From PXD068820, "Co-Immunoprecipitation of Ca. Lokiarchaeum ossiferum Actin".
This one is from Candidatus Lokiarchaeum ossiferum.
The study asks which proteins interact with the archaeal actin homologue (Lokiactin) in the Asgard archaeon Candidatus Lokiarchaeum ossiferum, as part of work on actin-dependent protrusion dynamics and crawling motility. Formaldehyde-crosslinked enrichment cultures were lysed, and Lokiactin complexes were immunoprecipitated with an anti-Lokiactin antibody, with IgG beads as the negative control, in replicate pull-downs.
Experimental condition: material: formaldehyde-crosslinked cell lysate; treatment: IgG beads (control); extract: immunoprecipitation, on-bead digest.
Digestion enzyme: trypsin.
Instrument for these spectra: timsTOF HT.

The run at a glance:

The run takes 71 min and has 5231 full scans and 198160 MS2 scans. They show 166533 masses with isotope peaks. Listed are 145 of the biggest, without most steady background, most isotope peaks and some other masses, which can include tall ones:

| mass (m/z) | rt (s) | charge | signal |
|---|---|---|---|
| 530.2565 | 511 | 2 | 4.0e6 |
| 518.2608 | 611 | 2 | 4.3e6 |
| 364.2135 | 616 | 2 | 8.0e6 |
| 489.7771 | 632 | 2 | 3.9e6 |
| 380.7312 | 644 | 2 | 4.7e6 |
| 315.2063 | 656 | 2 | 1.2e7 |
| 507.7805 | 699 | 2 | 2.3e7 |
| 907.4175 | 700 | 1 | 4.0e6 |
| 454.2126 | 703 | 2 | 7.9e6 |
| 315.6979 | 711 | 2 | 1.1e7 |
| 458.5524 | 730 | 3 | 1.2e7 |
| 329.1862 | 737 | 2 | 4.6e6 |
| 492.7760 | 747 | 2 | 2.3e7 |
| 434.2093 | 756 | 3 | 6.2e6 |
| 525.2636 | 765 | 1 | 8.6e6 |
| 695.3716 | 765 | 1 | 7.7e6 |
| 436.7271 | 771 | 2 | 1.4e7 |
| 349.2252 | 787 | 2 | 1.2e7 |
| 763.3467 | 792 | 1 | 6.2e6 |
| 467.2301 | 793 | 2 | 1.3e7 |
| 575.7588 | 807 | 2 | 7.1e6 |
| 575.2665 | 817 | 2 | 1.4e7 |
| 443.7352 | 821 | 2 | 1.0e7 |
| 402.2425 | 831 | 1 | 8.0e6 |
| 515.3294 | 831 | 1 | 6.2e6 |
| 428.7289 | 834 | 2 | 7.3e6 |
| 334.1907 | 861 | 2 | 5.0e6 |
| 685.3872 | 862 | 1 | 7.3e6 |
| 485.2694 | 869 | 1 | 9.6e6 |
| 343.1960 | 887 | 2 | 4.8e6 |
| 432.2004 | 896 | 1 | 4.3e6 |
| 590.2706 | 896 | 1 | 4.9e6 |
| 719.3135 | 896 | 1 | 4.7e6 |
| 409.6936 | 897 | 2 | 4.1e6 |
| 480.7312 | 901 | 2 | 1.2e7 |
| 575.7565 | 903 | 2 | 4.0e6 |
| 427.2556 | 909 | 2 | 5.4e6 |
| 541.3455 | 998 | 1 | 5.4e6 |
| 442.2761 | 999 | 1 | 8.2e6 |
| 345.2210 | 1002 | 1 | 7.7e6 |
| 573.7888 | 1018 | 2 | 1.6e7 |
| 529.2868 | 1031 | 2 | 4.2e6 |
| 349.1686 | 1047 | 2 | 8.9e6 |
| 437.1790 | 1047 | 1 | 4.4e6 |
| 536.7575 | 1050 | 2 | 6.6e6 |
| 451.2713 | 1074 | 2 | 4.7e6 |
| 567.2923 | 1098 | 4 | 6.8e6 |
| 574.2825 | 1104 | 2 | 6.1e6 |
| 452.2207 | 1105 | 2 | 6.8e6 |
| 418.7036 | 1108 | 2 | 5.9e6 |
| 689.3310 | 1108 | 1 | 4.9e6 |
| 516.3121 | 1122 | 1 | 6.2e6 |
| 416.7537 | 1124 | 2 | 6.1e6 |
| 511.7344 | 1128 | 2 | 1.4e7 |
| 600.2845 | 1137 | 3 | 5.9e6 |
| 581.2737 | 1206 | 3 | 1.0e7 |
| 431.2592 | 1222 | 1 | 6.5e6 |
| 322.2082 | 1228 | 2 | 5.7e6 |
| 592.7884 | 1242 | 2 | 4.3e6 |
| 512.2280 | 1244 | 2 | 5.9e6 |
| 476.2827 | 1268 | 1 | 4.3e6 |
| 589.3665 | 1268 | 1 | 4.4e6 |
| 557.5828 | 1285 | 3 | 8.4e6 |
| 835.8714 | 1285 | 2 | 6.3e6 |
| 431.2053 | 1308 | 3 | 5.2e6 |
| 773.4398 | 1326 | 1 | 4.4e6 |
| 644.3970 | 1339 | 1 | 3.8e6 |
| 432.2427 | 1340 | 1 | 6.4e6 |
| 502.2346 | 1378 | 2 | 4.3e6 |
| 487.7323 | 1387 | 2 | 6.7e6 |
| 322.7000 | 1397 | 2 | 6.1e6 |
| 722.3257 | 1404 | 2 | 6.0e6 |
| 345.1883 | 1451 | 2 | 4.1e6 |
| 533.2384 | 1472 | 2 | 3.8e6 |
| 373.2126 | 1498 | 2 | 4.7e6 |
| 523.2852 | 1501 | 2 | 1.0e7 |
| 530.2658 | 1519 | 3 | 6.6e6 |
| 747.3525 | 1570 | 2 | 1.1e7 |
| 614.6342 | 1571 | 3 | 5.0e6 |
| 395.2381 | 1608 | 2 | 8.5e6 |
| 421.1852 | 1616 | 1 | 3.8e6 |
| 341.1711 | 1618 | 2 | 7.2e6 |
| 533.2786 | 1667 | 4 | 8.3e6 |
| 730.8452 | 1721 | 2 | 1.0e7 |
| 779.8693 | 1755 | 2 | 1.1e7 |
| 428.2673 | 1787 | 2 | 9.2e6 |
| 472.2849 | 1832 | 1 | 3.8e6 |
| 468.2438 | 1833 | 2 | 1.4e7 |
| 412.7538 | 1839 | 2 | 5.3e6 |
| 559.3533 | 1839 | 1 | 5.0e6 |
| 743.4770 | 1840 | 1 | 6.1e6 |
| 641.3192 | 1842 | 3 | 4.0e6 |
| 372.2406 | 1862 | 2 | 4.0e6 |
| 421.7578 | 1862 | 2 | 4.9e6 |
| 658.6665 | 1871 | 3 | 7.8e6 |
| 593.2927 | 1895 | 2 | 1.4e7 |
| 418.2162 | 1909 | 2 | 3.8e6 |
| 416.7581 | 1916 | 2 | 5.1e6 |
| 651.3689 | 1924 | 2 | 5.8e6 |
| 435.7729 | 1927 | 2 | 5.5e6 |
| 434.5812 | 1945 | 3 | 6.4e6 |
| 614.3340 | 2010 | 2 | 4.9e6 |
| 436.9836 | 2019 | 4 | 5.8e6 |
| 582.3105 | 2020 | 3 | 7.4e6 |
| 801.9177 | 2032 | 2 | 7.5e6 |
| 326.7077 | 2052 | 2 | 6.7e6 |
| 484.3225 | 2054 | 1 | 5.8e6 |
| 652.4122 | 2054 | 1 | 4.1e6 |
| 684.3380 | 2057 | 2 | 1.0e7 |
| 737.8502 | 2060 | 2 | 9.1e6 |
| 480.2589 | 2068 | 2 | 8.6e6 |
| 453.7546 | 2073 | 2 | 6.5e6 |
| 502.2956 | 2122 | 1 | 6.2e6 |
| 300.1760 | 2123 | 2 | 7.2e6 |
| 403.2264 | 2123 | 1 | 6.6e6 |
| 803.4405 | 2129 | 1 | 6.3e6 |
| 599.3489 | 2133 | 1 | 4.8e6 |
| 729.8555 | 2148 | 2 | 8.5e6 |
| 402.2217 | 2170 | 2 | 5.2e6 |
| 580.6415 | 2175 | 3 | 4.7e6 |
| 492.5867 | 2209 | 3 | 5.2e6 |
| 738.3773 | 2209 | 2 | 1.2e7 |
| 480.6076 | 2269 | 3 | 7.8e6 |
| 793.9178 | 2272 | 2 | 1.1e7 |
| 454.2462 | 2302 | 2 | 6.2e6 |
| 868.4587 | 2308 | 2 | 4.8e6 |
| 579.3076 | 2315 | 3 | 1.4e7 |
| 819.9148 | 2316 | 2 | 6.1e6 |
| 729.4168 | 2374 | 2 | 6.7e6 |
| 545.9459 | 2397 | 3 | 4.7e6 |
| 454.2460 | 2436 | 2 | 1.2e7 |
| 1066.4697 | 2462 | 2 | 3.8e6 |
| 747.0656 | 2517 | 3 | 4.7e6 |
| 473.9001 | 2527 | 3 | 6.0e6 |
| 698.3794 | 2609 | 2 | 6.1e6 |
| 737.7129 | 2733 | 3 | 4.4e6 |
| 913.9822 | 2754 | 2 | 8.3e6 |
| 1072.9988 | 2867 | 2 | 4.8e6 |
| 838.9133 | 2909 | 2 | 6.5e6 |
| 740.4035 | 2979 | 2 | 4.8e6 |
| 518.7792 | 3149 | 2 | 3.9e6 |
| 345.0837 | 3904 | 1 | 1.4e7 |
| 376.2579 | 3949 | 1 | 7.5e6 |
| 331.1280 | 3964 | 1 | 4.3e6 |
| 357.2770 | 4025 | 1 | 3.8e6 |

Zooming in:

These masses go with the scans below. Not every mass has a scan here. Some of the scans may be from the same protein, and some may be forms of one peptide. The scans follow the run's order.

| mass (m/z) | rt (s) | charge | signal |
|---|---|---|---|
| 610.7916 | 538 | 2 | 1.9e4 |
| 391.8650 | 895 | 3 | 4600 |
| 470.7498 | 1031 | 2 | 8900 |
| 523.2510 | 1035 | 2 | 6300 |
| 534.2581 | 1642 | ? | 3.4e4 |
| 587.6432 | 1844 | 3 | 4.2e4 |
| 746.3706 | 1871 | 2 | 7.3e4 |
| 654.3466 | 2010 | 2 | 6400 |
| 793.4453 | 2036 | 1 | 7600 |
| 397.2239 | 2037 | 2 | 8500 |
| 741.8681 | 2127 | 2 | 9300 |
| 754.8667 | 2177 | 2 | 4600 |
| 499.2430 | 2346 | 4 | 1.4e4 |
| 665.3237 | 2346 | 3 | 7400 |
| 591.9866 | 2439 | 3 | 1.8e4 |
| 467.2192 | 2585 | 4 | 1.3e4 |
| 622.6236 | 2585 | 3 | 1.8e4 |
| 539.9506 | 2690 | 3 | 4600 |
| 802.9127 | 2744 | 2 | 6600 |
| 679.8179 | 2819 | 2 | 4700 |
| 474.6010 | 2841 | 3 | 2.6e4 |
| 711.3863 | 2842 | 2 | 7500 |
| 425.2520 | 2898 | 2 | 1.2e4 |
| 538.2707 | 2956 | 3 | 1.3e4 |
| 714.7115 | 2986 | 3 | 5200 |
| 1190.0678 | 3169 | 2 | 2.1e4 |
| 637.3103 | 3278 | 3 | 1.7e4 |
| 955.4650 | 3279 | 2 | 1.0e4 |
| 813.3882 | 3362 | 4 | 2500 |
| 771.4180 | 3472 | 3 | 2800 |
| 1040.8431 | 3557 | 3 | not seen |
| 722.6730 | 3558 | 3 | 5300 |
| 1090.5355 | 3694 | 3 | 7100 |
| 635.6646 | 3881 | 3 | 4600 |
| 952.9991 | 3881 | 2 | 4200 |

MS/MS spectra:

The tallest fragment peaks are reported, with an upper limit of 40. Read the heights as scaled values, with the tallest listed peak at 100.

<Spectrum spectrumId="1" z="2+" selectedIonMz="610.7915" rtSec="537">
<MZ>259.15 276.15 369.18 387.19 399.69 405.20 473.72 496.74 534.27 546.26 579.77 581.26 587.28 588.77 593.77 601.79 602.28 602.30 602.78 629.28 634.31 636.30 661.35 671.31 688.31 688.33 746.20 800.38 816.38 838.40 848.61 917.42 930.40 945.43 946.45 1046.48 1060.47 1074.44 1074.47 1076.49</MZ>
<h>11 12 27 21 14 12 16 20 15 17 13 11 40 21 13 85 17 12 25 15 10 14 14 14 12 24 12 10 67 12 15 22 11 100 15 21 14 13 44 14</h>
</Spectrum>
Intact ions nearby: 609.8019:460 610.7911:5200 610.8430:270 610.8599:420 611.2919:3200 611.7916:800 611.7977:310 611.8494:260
Candidate: REATETQEEK, probability 0.99
From: 4Fe-4S ferredoxin-type domain-containing protein (NEF87_003526, A0ABY6HV20)
Fragment ions:
y3: 405.20
y5: 634.31
b5: 587.28
b6: 688.33
b7: 816.38
b8: 945.43
b9: 1074.47
y3-H2O: 387.19
y8-H2O: 917.42
y9-H2O: 1046.48
b7-H2O++: 399.69
prec-H2O++: 601.79
prec-NH3++: 602.28

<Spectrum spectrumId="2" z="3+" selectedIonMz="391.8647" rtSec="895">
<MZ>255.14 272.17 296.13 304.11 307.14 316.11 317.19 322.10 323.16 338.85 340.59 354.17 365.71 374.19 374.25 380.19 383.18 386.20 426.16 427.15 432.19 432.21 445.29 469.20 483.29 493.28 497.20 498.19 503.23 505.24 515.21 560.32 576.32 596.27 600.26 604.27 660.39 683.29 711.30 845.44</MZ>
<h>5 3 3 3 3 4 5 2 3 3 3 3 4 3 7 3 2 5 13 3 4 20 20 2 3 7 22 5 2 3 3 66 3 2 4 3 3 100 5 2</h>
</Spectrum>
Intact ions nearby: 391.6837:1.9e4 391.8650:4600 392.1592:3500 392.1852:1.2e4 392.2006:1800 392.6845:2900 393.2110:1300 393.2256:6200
Candidate: QAEDAVDAARK, probability 0.99
From: Ketoisovalerate oxidoreductase subunit VorA (NEF87_002421, A0ABY6HRK0)
Fragment ions:
y3: 374.25
y4: 445.29
y5: 560.32
y7++: 365.71
b5: 515.21
b4-H2O: 426.16
b4-NH3: 427.15
b5-H2O: 497.20
b6-H2O: 596.27
b7-H2O: 711.30
b10-H2O++: 505.24
int. AED: 316.11

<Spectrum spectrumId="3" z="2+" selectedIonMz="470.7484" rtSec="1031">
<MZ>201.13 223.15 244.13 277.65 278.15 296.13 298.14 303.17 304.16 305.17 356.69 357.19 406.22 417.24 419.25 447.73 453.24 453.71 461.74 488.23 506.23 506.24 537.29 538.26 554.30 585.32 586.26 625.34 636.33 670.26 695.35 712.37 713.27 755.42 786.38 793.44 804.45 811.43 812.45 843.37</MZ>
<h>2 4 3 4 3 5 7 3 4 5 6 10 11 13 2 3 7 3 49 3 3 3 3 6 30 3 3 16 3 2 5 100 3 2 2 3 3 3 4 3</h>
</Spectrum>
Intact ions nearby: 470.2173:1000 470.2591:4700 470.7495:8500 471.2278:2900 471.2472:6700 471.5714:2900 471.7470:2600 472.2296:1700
Candidate: EVSAHLER, probability 0.99
From: HEAT repeat domain-containing protein (NEF87_004405, A0ABY6HX82)
Fragment ions:
y2: 304.16
y3: 417.24
y4: 554.30
y5: 625.34
y6: 712.37
y6++: 356.69
y7: 811.43
y7++: 406.22
y4-NH3: 537.29
y6-NH3: 695.35
y7-H2O: 793.44
b3-H2O: 298.14
b5-H2O: 506.23
prec-H2O++: 461.74
int. SAH: 296.13

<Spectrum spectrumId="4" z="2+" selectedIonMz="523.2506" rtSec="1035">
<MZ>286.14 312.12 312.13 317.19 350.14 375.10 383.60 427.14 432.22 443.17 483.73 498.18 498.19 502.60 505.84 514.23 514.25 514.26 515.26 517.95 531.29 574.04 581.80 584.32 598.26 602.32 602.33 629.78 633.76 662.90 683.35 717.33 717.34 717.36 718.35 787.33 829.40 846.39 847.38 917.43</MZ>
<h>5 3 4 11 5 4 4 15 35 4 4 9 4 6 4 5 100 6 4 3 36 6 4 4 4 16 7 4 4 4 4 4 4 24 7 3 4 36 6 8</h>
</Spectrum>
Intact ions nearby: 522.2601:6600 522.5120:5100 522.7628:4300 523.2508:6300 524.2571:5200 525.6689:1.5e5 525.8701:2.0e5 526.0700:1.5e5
Candidate: QAEDAVDAAR, probability 0.99
From: Ketoisovalerate oxidoreductase subunit VorA (NEF87_002421, A0ABY6HRK0)
Fragment ions:
y3: 317.19
y4: 432.22
y5: 531.29
y6: 602.32
y7: 717.36
y8: 846.39
y9: 917.43
y5-NH3: 514.26
y6-H2O: 584.32
b3-NH3: 312.12
b4-NH3: 427.14
b5-NH3: 498.19
prec-H2O++: 514.25

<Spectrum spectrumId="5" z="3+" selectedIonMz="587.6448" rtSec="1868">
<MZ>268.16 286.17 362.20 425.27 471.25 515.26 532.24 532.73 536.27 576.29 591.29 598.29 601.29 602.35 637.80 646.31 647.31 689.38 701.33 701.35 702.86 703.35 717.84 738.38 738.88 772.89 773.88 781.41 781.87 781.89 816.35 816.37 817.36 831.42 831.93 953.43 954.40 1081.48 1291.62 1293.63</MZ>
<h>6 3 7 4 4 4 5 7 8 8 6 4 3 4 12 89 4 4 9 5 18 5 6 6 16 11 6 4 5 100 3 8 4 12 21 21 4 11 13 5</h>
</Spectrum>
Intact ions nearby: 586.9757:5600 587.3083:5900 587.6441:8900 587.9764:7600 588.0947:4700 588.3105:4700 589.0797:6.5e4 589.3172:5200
Candidate: IHTHIQPNEIQLC[Carbamidomethyl]R at M+2, probability 0.75
From: DRTGG domain-containing protein (NEF87_001707, A0ABY6HPJ4), if the peptide is right
Fragment ions:
y4: 576.29
y5: 689.38
y8++: 515.26
b5: 602.35
b8++: 471.25

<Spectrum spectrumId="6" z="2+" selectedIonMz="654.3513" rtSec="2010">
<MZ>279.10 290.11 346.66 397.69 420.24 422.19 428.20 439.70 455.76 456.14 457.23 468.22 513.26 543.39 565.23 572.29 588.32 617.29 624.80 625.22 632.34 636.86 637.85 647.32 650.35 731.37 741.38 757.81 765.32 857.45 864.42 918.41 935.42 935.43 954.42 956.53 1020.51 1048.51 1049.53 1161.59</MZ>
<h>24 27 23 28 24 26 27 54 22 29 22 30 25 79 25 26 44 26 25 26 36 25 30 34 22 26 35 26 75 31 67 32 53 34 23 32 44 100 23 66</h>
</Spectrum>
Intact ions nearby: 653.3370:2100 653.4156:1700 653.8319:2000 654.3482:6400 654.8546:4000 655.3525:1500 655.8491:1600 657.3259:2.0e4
Candidate: NYTRDDIGILK, probability 0.95
From: GTP-binding protein (NEF87_004000, A0ABY6HW30)
Fragment ions:
y5: 543.39
b6: 765.32
b7++: 439.70
b8: 935.42
b8++: 468.22
b9: 1048.51
b10: 1161.59
y10-H2O++: 588.32
b8-NH3: 918.41
b10-H2O++: 572.29
a9: 1020.51

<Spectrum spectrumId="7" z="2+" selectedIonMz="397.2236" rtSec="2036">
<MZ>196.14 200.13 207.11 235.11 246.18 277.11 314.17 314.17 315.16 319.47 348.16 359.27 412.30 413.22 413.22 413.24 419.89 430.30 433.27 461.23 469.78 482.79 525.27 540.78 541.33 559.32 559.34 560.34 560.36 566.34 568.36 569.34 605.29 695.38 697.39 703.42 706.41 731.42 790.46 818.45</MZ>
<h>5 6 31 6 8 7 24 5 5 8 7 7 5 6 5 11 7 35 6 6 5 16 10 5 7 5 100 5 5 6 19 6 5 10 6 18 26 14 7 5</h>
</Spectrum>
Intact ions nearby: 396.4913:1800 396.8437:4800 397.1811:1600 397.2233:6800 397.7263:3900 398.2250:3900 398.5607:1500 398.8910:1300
Candidate: SFEALVK, probability 0.90
From: HEAT repeat domain-containing protein (NEF87_004405, A0ABY6HX82)
Fragment ions:
y2: 246.18
y3: 359.27
y4: 430.30
y5: 559.34
y6: 706.41
b2: 235.11
y5-H2O: 541.33
a2: 207.11
int. FEA: 348.16
int. EALV: 413.24

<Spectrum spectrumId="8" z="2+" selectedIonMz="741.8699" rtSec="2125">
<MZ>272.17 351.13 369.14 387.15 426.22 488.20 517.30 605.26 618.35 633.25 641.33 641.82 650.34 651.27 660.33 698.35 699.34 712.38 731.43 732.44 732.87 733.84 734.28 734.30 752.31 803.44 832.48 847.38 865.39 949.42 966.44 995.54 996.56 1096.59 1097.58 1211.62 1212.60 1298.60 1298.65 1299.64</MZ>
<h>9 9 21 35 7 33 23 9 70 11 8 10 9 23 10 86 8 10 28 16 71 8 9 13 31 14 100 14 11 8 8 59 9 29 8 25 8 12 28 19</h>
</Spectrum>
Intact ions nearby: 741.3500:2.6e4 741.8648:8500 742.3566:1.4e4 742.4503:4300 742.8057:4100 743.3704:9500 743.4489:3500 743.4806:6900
Candidate: SPSDTYTITEQIK, probability 0.99
From: DRTGG domain-containing protein (NEF87_001707, A0ABY6HPJ4)
Fragment ions:
y4: 517.30
y5: 618.35
y6: 731.43
y7: 832.48
y8: 995.54
y9: 1096.59
y10: 1211.62
y11: 1298.65
y12++: 698.35
b4: 387.15
b5: 488.20
b6: 651.27
b7: 752.31
b8: 865.39
b9: 966.44
y11-NH3++: 641.33
b4-H2O: 369.14
b6-H2O: 633.25
b7-H2O: 734.30
b8-H2O: 847.38
prec-H2O++: 732.87

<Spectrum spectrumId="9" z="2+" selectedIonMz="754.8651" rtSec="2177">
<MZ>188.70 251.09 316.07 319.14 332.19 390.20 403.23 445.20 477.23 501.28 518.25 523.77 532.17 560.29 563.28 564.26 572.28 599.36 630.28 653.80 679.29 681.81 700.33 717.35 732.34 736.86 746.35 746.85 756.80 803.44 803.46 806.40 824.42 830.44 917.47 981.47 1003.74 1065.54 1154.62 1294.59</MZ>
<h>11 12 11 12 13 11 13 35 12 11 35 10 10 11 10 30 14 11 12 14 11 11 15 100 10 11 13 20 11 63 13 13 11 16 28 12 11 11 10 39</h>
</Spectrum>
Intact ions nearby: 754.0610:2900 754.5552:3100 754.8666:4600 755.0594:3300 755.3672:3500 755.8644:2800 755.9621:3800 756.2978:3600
Candidate: TIDDFSIAQQENK, probability 0.99
From: Membrane dipeptidase (NEF87_000274, A0ABY6HKE1)
Fragment ions:
y3: 390.20
y4: 518.25
y6: 717.35
y7: 830.44
y8: 917.47
y11: 1294.59
b4: 445.20
b6: 679.29
y6-NH3: 700.33
prec-NH3++: 746.35
prec-NH3++ M+1: 746.85

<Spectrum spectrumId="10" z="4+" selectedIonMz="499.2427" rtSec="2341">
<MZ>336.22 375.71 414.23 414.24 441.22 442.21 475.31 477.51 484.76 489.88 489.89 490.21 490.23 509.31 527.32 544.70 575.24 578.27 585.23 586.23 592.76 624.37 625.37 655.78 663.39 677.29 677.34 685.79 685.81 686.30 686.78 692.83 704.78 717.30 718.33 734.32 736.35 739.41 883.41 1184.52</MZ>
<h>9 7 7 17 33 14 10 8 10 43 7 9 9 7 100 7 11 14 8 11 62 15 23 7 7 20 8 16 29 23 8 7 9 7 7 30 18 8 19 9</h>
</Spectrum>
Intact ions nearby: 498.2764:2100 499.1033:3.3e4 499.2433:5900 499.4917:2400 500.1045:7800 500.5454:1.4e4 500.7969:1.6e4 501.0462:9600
Candidate: KGVEIPWGEDFGTHHER, probability 0.99
From: Asparagine--tRNA ligase (NEF87_004514, A0ABY6I088)
Fragment ions:
y3: 441.22
y4: 578.27
y6: 736.35
y7: 883.41
y7++: 442.21
y10: 1184.52
y10++: 592.76
y11++: 685.79
y12++: 734.32
y12+++: 489.88
b4: 414.24
b5: 527.32
b6: 624.37
y6-H2O: 718.33
y11-NH3++: 677.29
b5-H2O: 509.31
int. PWGED: 585.23
y11++ M+1: 686.30

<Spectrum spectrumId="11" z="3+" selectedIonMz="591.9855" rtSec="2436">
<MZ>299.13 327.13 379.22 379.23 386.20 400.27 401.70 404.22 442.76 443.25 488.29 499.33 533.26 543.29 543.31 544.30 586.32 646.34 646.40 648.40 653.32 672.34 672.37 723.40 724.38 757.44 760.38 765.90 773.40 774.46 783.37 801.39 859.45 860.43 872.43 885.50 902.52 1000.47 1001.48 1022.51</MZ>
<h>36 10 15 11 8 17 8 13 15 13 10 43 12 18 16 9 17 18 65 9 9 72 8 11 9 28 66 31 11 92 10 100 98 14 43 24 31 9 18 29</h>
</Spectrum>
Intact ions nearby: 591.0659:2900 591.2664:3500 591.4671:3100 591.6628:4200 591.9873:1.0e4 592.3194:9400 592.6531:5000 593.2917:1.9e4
Candidate: RISWEEAQQFVRPK, probability 0.99
From: Ketoisovalerate oxidoreductase subunit VorA (NEF87_002421, A0ABY6HRK0)
Fragment ions:
y3: 400.27
y4: 499.33
y5: 646.40
y6: 774.46
y7: 902.52
b4: 543.31
b5: 672.34
b6: 801.39
b7: 872.43
b8: 1000.47
b12++: 765.90
y6-NH3: 757.44
y6-NH3++: 379.23
y7-NH3: 885.50
y7-NH3++: 443.25
y9-NH3++: 543.29
b6-H2O: 783.37
a6: 773.40
prec-NH3+++: 586.32

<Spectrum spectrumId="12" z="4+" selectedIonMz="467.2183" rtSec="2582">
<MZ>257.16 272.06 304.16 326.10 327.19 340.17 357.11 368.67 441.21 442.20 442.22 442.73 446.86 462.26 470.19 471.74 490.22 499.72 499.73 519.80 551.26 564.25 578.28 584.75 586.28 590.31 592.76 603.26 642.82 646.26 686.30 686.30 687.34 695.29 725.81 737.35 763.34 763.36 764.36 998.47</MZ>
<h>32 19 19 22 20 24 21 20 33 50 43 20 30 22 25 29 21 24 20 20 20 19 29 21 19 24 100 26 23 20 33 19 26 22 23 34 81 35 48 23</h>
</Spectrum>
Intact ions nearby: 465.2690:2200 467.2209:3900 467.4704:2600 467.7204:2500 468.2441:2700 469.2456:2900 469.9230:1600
Against scan 10, the neutral mass is about 128.10 Da lighter. Recurring here: scan 10's y3, y4, y7++ and y10++.
Candidate: GVEIPWGEDFGTHHER, probability 0.99
From: Asparagine--tRNA ligase (NEF87_004514, A0ABY6I088)
Fragment ions:
y2: 304.16
y3: 441.21
y4: 578.28
y5++: 340.17
y6++: 368.67
y7++: 442.22
y8++: 499.72
y9++: 564.25
y10++: 592.76
y12-NH3++: 725.81

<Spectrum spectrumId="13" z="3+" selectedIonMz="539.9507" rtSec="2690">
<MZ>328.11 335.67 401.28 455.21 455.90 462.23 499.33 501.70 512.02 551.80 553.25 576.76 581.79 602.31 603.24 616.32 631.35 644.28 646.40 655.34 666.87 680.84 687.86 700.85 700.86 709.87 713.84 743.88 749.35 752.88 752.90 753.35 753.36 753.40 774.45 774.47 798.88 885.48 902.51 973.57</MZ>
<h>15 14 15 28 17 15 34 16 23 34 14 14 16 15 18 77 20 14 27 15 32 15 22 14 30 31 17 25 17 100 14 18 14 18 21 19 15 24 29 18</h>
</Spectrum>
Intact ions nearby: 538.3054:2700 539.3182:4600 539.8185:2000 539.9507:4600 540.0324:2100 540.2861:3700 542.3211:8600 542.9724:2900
Against scan 11, this peptide measures about 156.10 Da lighter. Recurring here: scan 11's y4, y5 and y7.
Candidate: ISWEEAQQFVRPK, probability 0.99
From: Ketoisovalerate oxidoreductase subunit VorA (NEF87_002421, A0ABY6HRK0)
Fragment ions:
y4: 499.33
y5: 646.40
y7: 902.51
y8: 973.57
y9++: 551.80
y10++: 616.32
y12++: 752.88
y11-NH3++: 700.86
y12-H2O++: 743.88

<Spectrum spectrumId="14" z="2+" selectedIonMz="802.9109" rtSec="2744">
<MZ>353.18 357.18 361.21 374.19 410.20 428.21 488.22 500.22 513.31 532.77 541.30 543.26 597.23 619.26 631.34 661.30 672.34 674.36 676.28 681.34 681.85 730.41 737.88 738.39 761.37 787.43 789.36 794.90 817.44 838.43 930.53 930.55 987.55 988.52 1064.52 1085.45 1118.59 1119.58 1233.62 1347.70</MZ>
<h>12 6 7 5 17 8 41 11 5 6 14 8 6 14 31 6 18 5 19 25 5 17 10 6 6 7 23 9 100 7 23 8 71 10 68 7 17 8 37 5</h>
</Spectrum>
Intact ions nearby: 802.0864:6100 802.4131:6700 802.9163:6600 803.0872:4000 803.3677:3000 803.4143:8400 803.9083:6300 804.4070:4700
Candidate: EQLGLPESYNIDVK, probability 0.90
From: 4Fe-4S ferredoxin-type domain-containing protein (NEF87_003526, A0ABY6HV20)
Fragment ions:
y3: 361.21
y7: 838.43
y9: 1064.52
y9++: 532.77
y12: 1347.70
y12++: 674.36
y13++: 738.39
b4: 428.21
b5: 541.30
b3-H2O: 353.18
b4-H2O: 410.20
Likely co-fragmented peptide: MLQDMGISVEQNLK, 2+, precursor 803.41. Ions: b4 488.22, b5 619.26, y5 631.34, b6 676.28, y6 730.41, b7 789.36, y7 817.44, y8 930.53, y9 987.55, y10 1118.59, y11 1233.62

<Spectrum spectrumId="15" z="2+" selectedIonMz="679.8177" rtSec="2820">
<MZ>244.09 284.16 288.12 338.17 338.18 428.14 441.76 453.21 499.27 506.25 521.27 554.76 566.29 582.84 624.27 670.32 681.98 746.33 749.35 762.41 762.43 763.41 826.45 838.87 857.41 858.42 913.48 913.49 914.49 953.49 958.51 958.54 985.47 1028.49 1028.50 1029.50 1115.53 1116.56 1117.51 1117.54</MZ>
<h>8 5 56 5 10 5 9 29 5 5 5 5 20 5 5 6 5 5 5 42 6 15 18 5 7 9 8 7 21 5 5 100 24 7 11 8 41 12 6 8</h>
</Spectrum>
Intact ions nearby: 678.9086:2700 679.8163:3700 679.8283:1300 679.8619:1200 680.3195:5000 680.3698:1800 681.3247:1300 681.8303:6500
Candidate: DQSDSFLLDYR, probability 0.99
From: Asparagine--tRNA ligase (NEF87_004514, A0ABY6I088)
Fragment ions:
y2: 338.18
y3: 453.21
y4: 566.29
y6: 826.45
y7: 913.48
y8: 1028.50
y9: 1115.53
b2: 244.09
y8-NH3++: 506.25
b4-H2O: 428.14

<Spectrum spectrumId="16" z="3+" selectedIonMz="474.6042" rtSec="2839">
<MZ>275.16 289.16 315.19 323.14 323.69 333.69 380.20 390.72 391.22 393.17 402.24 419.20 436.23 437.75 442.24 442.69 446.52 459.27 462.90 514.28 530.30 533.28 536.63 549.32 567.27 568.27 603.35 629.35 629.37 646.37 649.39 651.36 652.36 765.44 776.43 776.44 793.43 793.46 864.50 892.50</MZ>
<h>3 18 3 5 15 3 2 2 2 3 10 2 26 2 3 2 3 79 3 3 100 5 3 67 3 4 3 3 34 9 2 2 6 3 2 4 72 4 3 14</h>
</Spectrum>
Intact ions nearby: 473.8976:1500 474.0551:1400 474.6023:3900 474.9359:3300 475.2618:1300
Candidate: NAHIIPFVAGIGGR, probability 0.99
From: Ketoisovalerate oxidoreductase subunit VorA (NEF87_002421, A0ABY6HRK0)
Fragment ions:
y3: 289.16
y4: 402.24
y5: 459.27
y6: 530.30
y7: 629.37
y8: 776.44
b3: 323.14
b4: 436.23
b5: 549.32
b5++: 275.16
b6: 646.37
b6++: 323.69
b7: 793.43
b8: 892.50
y5-NH3: 442.24
b8-H2O++: 437.75
a7: 765.44
a8: 864.50

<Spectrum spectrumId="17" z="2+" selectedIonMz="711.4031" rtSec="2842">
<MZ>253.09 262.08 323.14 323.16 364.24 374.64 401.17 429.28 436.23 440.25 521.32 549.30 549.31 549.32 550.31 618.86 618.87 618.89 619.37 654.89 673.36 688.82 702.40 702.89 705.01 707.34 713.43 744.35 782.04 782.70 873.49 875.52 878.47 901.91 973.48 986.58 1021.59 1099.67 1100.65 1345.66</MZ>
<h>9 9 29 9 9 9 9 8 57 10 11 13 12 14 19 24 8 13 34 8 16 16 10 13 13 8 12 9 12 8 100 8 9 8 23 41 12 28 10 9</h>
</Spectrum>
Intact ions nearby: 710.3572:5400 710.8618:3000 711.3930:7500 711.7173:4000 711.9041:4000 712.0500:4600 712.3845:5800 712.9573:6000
The same neutral mass as scan 16, in a different charge state and at about the same time. Recurring here: scan 16's b3, b4 and b5.
Candidate: NAHIIPFVAGIGGR, probability 0.90
From: Ketoisovalerate oxidoreductase subunit VorA (NEF87_002421, A0ABY6HRK0)
Fragment ions:
y9: 873.49
y10: 986.58
y11: 1099.67
y12++: 618.86
b3: 323.14
b4: 436.23
b5: 549.31
prec-H2O++: 702.40
prec-NH3++: 702.89
int. HII: 364.24

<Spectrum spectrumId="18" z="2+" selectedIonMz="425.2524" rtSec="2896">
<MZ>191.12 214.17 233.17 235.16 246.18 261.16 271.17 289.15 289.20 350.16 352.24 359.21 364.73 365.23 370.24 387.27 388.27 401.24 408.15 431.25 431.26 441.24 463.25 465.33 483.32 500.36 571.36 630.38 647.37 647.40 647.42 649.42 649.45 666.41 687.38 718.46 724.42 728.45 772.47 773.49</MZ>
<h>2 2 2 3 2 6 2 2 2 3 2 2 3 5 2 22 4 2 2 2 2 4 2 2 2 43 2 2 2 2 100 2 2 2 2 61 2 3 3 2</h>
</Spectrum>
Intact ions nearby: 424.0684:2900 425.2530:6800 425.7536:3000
Candidate: MAFIVLR, probability 0.95
From: Asparagine--tRNA ligase (NEF87_004514, A0ABY6I088)
Fragment ions:
y3: 387.27
y4: 500.36
y5: 647.42
y6: 718.46
b3: 350.16
b4: 463.25
y4-NH3: 483.32

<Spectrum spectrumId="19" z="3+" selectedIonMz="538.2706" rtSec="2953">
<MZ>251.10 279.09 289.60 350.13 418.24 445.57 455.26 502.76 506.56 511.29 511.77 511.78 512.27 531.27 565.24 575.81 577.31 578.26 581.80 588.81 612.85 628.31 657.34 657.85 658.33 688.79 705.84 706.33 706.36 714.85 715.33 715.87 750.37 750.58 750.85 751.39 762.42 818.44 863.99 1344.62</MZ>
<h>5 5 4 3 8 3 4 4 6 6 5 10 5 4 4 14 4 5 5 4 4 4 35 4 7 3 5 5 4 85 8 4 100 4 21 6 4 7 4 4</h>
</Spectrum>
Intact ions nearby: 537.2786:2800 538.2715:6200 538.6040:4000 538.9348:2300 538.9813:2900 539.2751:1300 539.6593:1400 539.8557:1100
Candidate: IADYEWYLDLRR, probability 0.99
From: Asparagine--tRNA ligase (NEF87_004514, A0ABY6I088)
Fragment ions:
y6++: 418.24
y7++: 511.29
y8++: 575.81
y9++: 657.34
y10++: 714.85
y11++: 750.37
y10-H2O++: 705.84
y10-NH3++: 706.33
int. ADY: 350.13
int. WYLD: 578.26

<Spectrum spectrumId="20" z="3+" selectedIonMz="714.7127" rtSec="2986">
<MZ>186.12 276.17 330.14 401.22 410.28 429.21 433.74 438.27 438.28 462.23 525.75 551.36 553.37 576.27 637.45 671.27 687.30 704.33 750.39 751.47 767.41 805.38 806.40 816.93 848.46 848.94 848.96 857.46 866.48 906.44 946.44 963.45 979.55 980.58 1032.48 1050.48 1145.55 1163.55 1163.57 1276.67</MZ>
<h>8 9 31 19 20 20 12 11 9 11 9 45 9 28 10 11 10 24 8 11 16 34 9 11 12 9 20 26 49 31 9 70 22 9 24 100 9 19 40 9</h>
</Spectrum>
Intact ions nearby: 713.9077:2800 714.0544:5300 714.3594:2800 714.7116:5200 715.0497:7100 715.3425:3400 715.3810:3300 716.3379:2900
Candidate: SQNVPIAGVILSGTTQNADTR, probability 0.99
From: DRTGG domain-containing protein (NEF87_001707, A0ABY6HPJ4)
Fragment ions:
y2: 276.17
y4: 462.23
y5: 576.27
y6: 704.33
y7: 805.38
y8: 906.44
y9: 963.45
y10: 1050.48
y10++: 525.75
y11: 1163.57
y12: 1276.67
y17++: 857.46
b3: 330.14
b4: 429.21
b8: 767.41
b9: 866.48
b10: 979.55
y6-NH3: 687.30
y10-H2O: 1032.48
y11-H2O: 1145.55
y17-NH3++: 848.94
b8-NH3: 750.39
b9-H2O: 848.46
a4: 401.22
int. PIAGV: 438.27
int. PIAGVI: 551.36

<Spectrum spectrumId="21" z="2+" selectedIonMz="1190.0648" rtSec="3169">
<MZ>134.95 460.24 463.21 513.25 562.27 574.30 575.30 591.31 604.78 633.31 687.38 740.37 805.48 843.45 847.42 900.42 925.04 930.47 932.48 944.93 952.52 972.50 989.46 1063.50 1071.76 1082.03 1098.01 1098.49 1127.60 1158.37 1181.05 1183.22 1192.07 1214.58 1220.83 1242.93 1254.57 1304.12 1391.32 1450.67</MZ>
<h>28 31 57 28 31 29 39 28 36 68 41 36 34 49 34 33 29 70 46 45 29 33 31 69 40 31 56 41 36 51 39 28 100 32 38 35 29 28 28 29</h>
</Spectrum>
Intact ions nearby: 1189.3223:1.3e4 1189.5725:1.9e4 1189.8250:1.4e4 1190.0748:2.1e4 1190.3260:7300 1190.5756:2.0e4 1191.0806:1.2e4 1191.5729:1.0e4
Candidate: AIAFGNPTASPVC[Carbamidomethyl]TDIMAVC[Carbamidomethyl]QR, probability 0.90
From: Ketoisovalerate oxidoreductase subunit VorA (NEF87_002421, A0ABY6HRK0)
Fragment ions:
y3: 463.21
y4: 562.27
y5: 633.31
y20++: 1098.01
b6: 574.30
b9: 843.45
b10: 930.47
prec-H2O++: 1181.05

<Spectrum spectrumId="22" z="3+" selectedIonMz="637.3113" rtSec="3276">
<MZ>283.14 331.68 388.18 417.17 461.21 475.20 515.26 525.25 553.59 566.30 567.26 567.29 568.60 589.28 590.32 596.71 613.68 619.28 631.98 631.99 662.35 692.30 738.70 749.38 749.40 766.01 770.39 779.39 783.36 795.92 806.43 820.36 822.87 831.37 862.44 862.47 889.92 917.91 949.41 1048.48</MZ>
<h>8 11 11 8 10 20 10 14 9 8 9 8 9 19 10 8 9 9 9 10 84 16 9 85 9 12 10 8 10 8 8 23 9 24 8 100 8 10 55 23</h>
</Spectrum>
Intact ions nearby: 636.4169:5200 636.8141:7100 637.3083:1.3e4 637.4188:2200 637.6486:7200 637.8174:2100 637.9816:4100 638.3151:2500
Candidate: DYHYIQEVLSPDFVGK, probability 0.90
From: Asparagine--tRNA ligase (NEF87_004514, A0ABY6I088)
Fragment ions:
y6: 662.35
y6++: 331.68
y7: 749.38
y8: 862.47
b5: 692.30
b6: 820.36
b7: 949.41
b7++: 475.20
b8: 1048.48

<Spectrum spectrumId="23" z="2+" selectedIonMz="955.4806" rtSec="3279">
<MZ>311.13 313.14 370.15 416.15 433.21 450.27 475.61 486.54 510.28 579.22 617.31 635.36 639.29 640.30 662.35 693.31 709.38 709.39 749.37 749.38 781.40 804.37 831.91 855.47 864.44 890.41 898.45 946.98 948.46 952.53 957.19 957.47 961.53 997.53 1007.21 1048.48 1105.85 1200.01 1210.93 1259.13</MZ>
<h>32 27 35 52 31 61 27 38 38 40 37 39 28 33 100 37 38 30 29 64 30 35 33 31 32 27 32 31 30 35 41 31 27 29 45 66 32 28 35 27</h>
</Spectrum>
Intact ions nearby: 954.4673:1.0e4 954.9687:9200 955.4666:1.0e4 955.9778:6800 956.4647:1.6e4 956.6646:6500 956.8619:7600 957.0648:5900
Same neutral mass as scan 22, at another charge and at about the same time. Shared peaks include scan 22's b8, y6 and y7.
Candidate: DYHYIQEVLSPDFVGK, probability 0.99
From: Asparagine--tRNA ligase (NEF87_004514, A0ABY6I088)
Fragment ions:
y4: 450.27
y6: 662.35
y7: 749.38
y9: 961.53
b3: 416.15
b4: 579.22
b8: 1048.48
b13++: 804.37

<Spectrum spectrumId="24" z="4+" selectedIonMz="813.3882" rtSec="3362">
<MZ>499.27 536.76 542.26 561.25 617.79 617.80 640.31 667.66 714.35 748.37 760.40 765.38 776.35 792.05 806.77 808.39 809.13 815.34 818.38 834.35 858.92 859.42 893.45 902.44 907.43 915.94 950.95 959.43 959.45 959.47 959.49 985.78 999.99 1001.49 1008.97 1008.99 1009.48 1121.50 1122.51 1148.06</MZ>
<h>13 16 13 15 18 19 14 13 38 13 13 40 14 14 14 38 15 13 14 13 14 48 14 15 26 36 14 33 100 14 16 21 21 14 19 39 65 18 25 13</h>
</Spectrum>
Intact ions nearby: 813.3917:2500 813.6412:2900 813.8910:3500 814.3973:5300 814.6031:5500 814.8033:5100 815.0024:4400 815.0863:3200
Candidate: LMQENNLDYIVSNTSTPDYFHLIEHEK, probability 0.90
From: D-aminoacyl-tRNA deacylase (NEF87_001857, A0ABY6HPZ4)
Fragment ions:
y4: 542.26
y11++: 714.35
y13++: 808.39
y14++: 858.92
y15++: 915.94
y16++: 959.45
y17++: 1008.99
b9: 1121.50
y15-NH3++: 907.43
y16-NH3++: 950.95
y17-H2O++: 999.99
prec-NH3++++: 809.13
y17++ M+1: 1009.48
b9 M+1: 1122.51

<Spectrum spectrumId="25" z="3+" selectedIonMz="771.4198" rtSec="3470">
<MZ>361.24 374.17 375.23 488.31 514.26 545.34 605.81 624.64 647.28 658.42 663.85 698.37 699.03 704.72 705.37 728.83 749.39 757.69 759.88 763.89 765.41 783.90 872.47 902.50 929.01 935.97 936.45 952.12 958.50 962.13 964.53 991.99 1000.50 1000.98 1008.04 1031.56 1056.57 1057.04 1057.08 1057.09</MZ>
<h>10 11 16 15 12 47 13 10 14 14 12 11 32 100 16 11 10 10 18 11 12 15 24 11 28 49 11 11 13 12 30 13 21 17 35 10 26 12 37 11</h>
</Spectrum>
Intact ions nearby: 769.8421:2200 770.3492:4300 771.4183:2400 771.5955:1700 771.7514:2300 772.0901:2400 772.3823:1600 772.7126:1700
Candidate: LSPSAILREDLSENELGISLR, probability 0.90
From: 4Fe-4S ferredoxin-type domain-containing protein (NEF87_003526, A0ABY6HV20)
Fragment ions:
y3: 375.23
y5: 545.34
y6: 658.42
y15++: 872.47
y16++: 929.01
y17++: 964.53
y18++: 1008.04
y19++: 1056.57
y19+++: 704.72
prec-H2O+++: 765.41
int. LRED: 514.26
y19++ M+1: 1057.08

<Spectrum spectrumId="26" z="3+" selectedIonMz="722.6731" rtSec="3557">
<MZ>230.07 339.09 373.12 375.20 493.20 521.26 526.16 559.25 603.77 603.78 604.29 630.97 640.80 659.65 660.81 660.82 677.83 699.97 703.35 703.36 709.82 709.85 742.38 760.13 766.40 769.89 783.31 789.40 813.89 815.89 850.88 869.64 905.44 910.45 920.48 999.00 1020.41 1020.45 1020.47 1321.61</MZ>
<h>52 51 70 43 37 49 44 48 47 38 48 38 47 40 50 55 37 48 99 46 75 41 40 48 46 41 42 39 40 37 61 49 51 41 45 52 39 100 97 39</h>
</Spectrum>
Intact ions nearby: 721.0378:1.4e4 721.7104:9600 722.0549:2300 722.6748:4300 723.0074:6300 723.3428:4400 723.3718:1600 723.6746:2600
Candidate: GNDSFNLVLWDMAGQSHFK, probability 0.90
From: GTP-binding protein (NEF87_004000, A0ABY6HW30)
Fragment ions:
y6: 703.35
y8: 905.44
y9: 1020.47
y10++: 603.77
y12++: 709.85
y13++: 766.40

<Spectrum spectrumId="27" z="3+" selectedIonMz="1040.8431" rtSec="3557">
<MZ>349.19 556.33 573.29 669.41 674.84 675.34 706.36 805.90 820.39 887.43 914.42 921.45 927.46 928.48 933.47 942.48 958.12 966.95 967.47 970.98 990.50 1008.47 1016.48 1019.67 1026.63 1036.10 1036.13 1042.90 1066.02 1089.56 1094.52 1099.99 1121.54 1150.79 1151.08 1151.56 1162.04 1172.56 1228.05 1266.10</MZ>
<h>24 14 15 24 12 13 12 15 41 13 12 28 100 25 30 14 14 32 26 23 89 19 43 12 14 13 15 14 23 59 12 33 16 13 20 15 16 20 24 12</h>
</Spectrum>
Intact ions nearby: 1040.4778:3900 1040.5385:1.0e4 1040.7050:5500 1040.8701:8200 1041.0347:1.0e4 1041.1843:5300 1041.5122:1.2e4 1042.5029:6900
Candidate: TDIILIEGNHNFNQYC[Carbamidomethyl]VVGLDDLQMAK, probability 0.90
From: DRTGG domain-containing protein (NEF87_001707, A0ABY6HPJ4)
Fragment ions:
y3: 349.19
y7: 820.39
y8: 933.47
y9: 990.50
y10: 1089.56
y12++: 674.84
y20++: 1162.04
b5: 556.33
b6: 669.41
b16++: 966.95
b17++: 1016.48
b18++: 1066.02
b19++: 1094.52
b20++: 1151.08
b22++: 1266.10
b12-H2O++: 675.34

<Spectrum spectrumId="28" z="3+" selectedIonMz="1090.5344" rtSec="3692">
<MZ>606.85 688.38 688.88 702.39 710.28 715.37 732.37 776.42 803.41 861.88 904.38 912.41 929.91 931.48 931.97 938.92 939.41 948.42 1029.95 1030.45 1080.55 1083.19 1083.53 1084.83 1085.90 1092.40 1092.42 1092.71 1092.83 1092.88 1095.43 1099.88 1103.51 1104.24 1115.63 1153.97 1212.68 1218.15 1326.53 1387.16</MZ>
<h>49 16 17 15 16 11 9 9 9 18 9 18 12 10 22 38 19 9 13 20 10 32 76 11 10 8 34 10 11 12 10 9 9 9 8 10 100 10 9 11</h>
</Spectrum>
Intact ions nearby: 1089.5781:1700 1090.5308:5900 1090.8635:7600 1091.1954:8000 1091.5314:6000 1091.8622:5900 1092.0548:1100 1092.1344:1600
Candidate: GNLAAAYAAMDADIDC[Carbamidomethyl]VTAYPITPQTTVVEK, probability 0.60
From: Ketoisovalerate oxidoreductase subunit VorA (NEF87_002421, A0ABY6HRK0), if the peptide is right
Fragment ions:
y10: 1115.63
y11: 1212.68
y11++: 606.85
y12++: 688.38
b8: 732.37
b9: 803.41
y12++ M+1: 688.88

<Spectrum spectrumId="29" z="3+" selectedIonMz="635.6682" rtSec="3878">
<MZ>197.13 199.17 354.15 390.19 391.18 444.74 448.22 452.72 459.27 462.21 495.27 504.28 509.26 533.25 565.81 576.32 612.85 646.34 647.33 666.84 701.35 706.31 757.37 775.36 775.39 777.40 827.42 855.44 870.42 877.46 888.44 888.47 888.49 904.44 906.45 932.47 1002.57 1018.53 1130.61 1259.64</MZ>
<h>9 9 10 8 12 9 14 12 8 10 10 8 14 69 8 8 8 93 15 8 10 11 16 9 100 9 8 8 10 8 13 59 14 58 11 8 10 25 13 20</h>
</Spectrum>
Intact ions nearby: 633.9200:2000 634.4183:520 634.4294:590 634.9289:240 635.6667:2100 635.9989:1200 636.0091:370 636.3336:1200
Candidate: FKEIGNAKIEAEASIER, probability 0.90
From: Band 7 domain-containing protein (NEF87_002596, A0ABY6HSB4)
Fragment ions:
y4: 504.28
y7: 775.39
y8: 904.44
y8++: 452.72
y9++: 509.26
b8: 888.49
b10: 1130.61
b10++: 565.81
y7-H2O: 757.37

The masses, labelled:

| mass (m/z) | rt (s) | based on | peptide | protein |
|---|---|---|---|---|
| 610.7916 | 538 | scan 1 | REATETQEEK | 4Fe-4S ferredoxin-type domain-containing protein (A0ABY6HV20) |
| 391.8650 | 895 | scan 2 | QAEDAVDAARK | Ketoisovalerate oxidoreductase subunit VorA (A0ABY6HRK0) |
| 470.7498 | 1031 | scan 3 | EVSAHLER | HEAT repeat domain-containing protein (A0ABY6HX82) |
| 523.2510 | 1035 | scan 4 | QAEDAVDAAR | Ketoisovalerate oxidoreductase subunit VorA (A0ABY6HRK0) |
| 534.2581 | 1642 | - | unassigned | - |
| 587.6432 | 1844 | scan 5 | IHTHIQPNEIQLC[Carbamidomethyl]R at M+2 (uncertain) | DRTGG domain-containing protein (A0ABY6HPJ4), if the peptide is right |
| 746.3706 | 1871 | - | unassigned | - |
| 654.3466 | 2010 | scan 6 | NYTRDDIGILK | GTP-binding protein (A0ABY6HW30) |
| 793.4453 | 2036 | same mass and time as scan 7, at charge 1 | SFEALVK | HEAT repeat domain-containing protein (A0ABY6HX82) |
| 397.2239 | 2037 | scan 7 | SFEALVK | HEAT repeat domain-containing protein (A0ABY6HX82) |
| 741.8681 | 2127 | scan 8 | SPSDTYTITEQIK | DRTGG domain-containing protein (A0ABY6HPJ4) |
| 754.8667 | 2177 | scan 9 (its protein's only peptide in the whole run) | TIDDFSIAQQENK | Membrane dipeptidase (A0ABY6HKE1) (rests on one peptide) |
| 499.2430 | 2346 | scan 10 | KGVEIPWGEDFGTHHER | Asparagine--tRNA ligase (A0ABY6I088) |
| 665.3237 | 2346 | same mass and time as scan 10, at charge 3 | KGVEIPWGEDFGTHHER | Asparagine--tRNA ligase (A0ABY6I088) |
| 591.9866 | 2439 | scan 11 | RISWEEAQQFVRPK | Ketoisovalerate oxidoreductase subunit VorA (A0ABY6HRK0) |
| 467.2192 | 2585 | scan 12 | GVEIPWGEDFGTHHER | Asparagine--tRNA ligase (A0ABY6I088) |
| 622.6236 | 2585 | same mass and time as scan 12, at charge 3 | GVEIPWGEDFGTHHER | Asparagine--tRNA ligase (A0ABY6I088) |
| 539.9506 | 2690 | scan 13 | ISWEEAQQFVRPK | Ketoisovalerate oxidoreductase subunit VorA (A0ABY6HRK0) |
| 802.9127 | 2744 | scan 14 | EQLGLPESYNIDVK | 4Fe-4S ferredoxin-type domain-containing protein (A0ABY6HV20) |
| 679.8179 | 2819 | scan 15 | DQSDSFLLDYR | Asparagine--tRNA ligase (A0ABY6I088) |
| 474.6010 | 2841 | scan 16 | NAHIIPFVAGIGGR | Ketoisovalerate oxidoreductase subunit VorA (A0ABY6HRK0) |
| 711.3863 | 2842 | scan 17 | NAHIIPFVAGIGGR | Ketoisovalerate oxidoreductase subunit VorA (A0ABY6HRK0) |
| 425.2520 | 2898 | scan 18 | MAFIVLR | Asparagine--tRNA ligase (A0ABY6I088) |
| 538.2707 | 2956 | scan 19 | IADYEWYLDLRR | Asparagine--tRNA ligase (A0ABY6I088) |
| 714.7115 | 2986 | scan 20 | SQNVPIAGVILSGTTQNADTR | DRTGG domain-containing protein (A0ABY6HPJ4) |
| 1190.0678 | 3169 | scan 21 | AIAFGNPTASPVC[Carbamidomethyl]TDIMAVC[Carbamidomethyl]QR | Ketoisovalerate oxidoreductase subunit VorA (A0ABY6HRK0) |
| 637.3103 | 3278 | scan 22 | DYHYIQEVLSPDFVGK | Asparagine--tRNA ligase (A0ABY6I088) |
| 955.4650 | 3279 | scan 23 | DYHYIQEVLSPDFVGK | Asparagine--tRNA ligase (A0ABY6I088) |
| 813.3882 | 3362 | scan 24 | LMQENNLDYIVSNTSTPDYFHLIEHEK | D-aminoacyl-tRNA deacylase (A0ABY6HPZ4) |
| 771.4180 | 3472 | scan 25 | LSPSAILREDLSENELGISLR | 4Fe-4S ferredoxin-type domain-containing protein (A0ABY6HV20) |
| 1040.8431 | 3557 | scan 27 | TDIILIEGNHNFNQYC[Carbamidomethyl]VVGLDDLQMAK | DRTGG domain-containing protein (A0ABY6HPJ4) |
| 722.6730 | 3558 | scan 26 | GNDSFNLVLWDMAGQSHFK | GTP-binding protein (A0ABY6HW30) |
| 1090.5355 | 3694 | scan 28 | GNLAAAYAAMDADIDC[Carbamidomethyl]VTAYPITPQTTVVEK (uncertain) | Ketoisovalerate oxidoreductase subunit VorA (A0ABY6HRK0), if the peptide is right |
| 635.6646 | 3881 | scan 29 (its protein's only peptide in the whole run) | FKEIGNAKIEAEASIER | Band 7 domain-containing protein (A0ABY6HSB4) (rests on one peptide) |
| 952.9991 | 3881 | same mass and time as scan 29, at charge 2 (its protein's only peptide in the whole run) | FKEIGNAKIEAEASIER | Band 7 domain-containing protein (A0ABY6HSB4) (rests on one peptide) |

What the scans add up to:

- Scans 1, 14 and 25: 3 peptides of 4Fe-4S ferredoxin-type domain-containing protein (NEF87_003526, A0ABY6HV20). These scans cover residues 10-30, 142-155 and 176-185 of its 185 residues.
- Scans 2, 4, 11, 13, 16, 17 and 21: 6 peptides of Ketoisovalerate oxidoreductase subunit VorA (NEF87_002421, A0ABY6HRK0). These scans cover residues 188-201, 286-296, 333-354 and 360-373 of its 430 residues. Scan 28 may belong here too.
- Scans 3 and 7: 2 peptides of HEAT repeat domain-containing protein (NEF87_004405, A0ABY6HX82). These scans cover residues 171-178 and 216-222 of its 337 residues.
- Scans 6 and 26: 2 peptides of GTP-binding protein (NEF87_004000, A0ABY6HW30). These scans cover residues 45-74 of its 185 residues.
- Scans 8, 20 and 27: 3 peptides of DRTGG domain-containing protein (NEF87_001707, A0ABY6HPJ4). These scans cover residues 129-155, 185-205 and 332-344 of its 373 residues. Scan 5 may belong here too.
- Scans 10, 12, 15, 18, 19, 22 and 23: 6 peptides of Asparagine--tRNA ligase (NEF87_004514, A0ABY6I088). These scans cover residues 6-21, 38-44, 113-123, 295-311 and 381-392 of its 433 residues.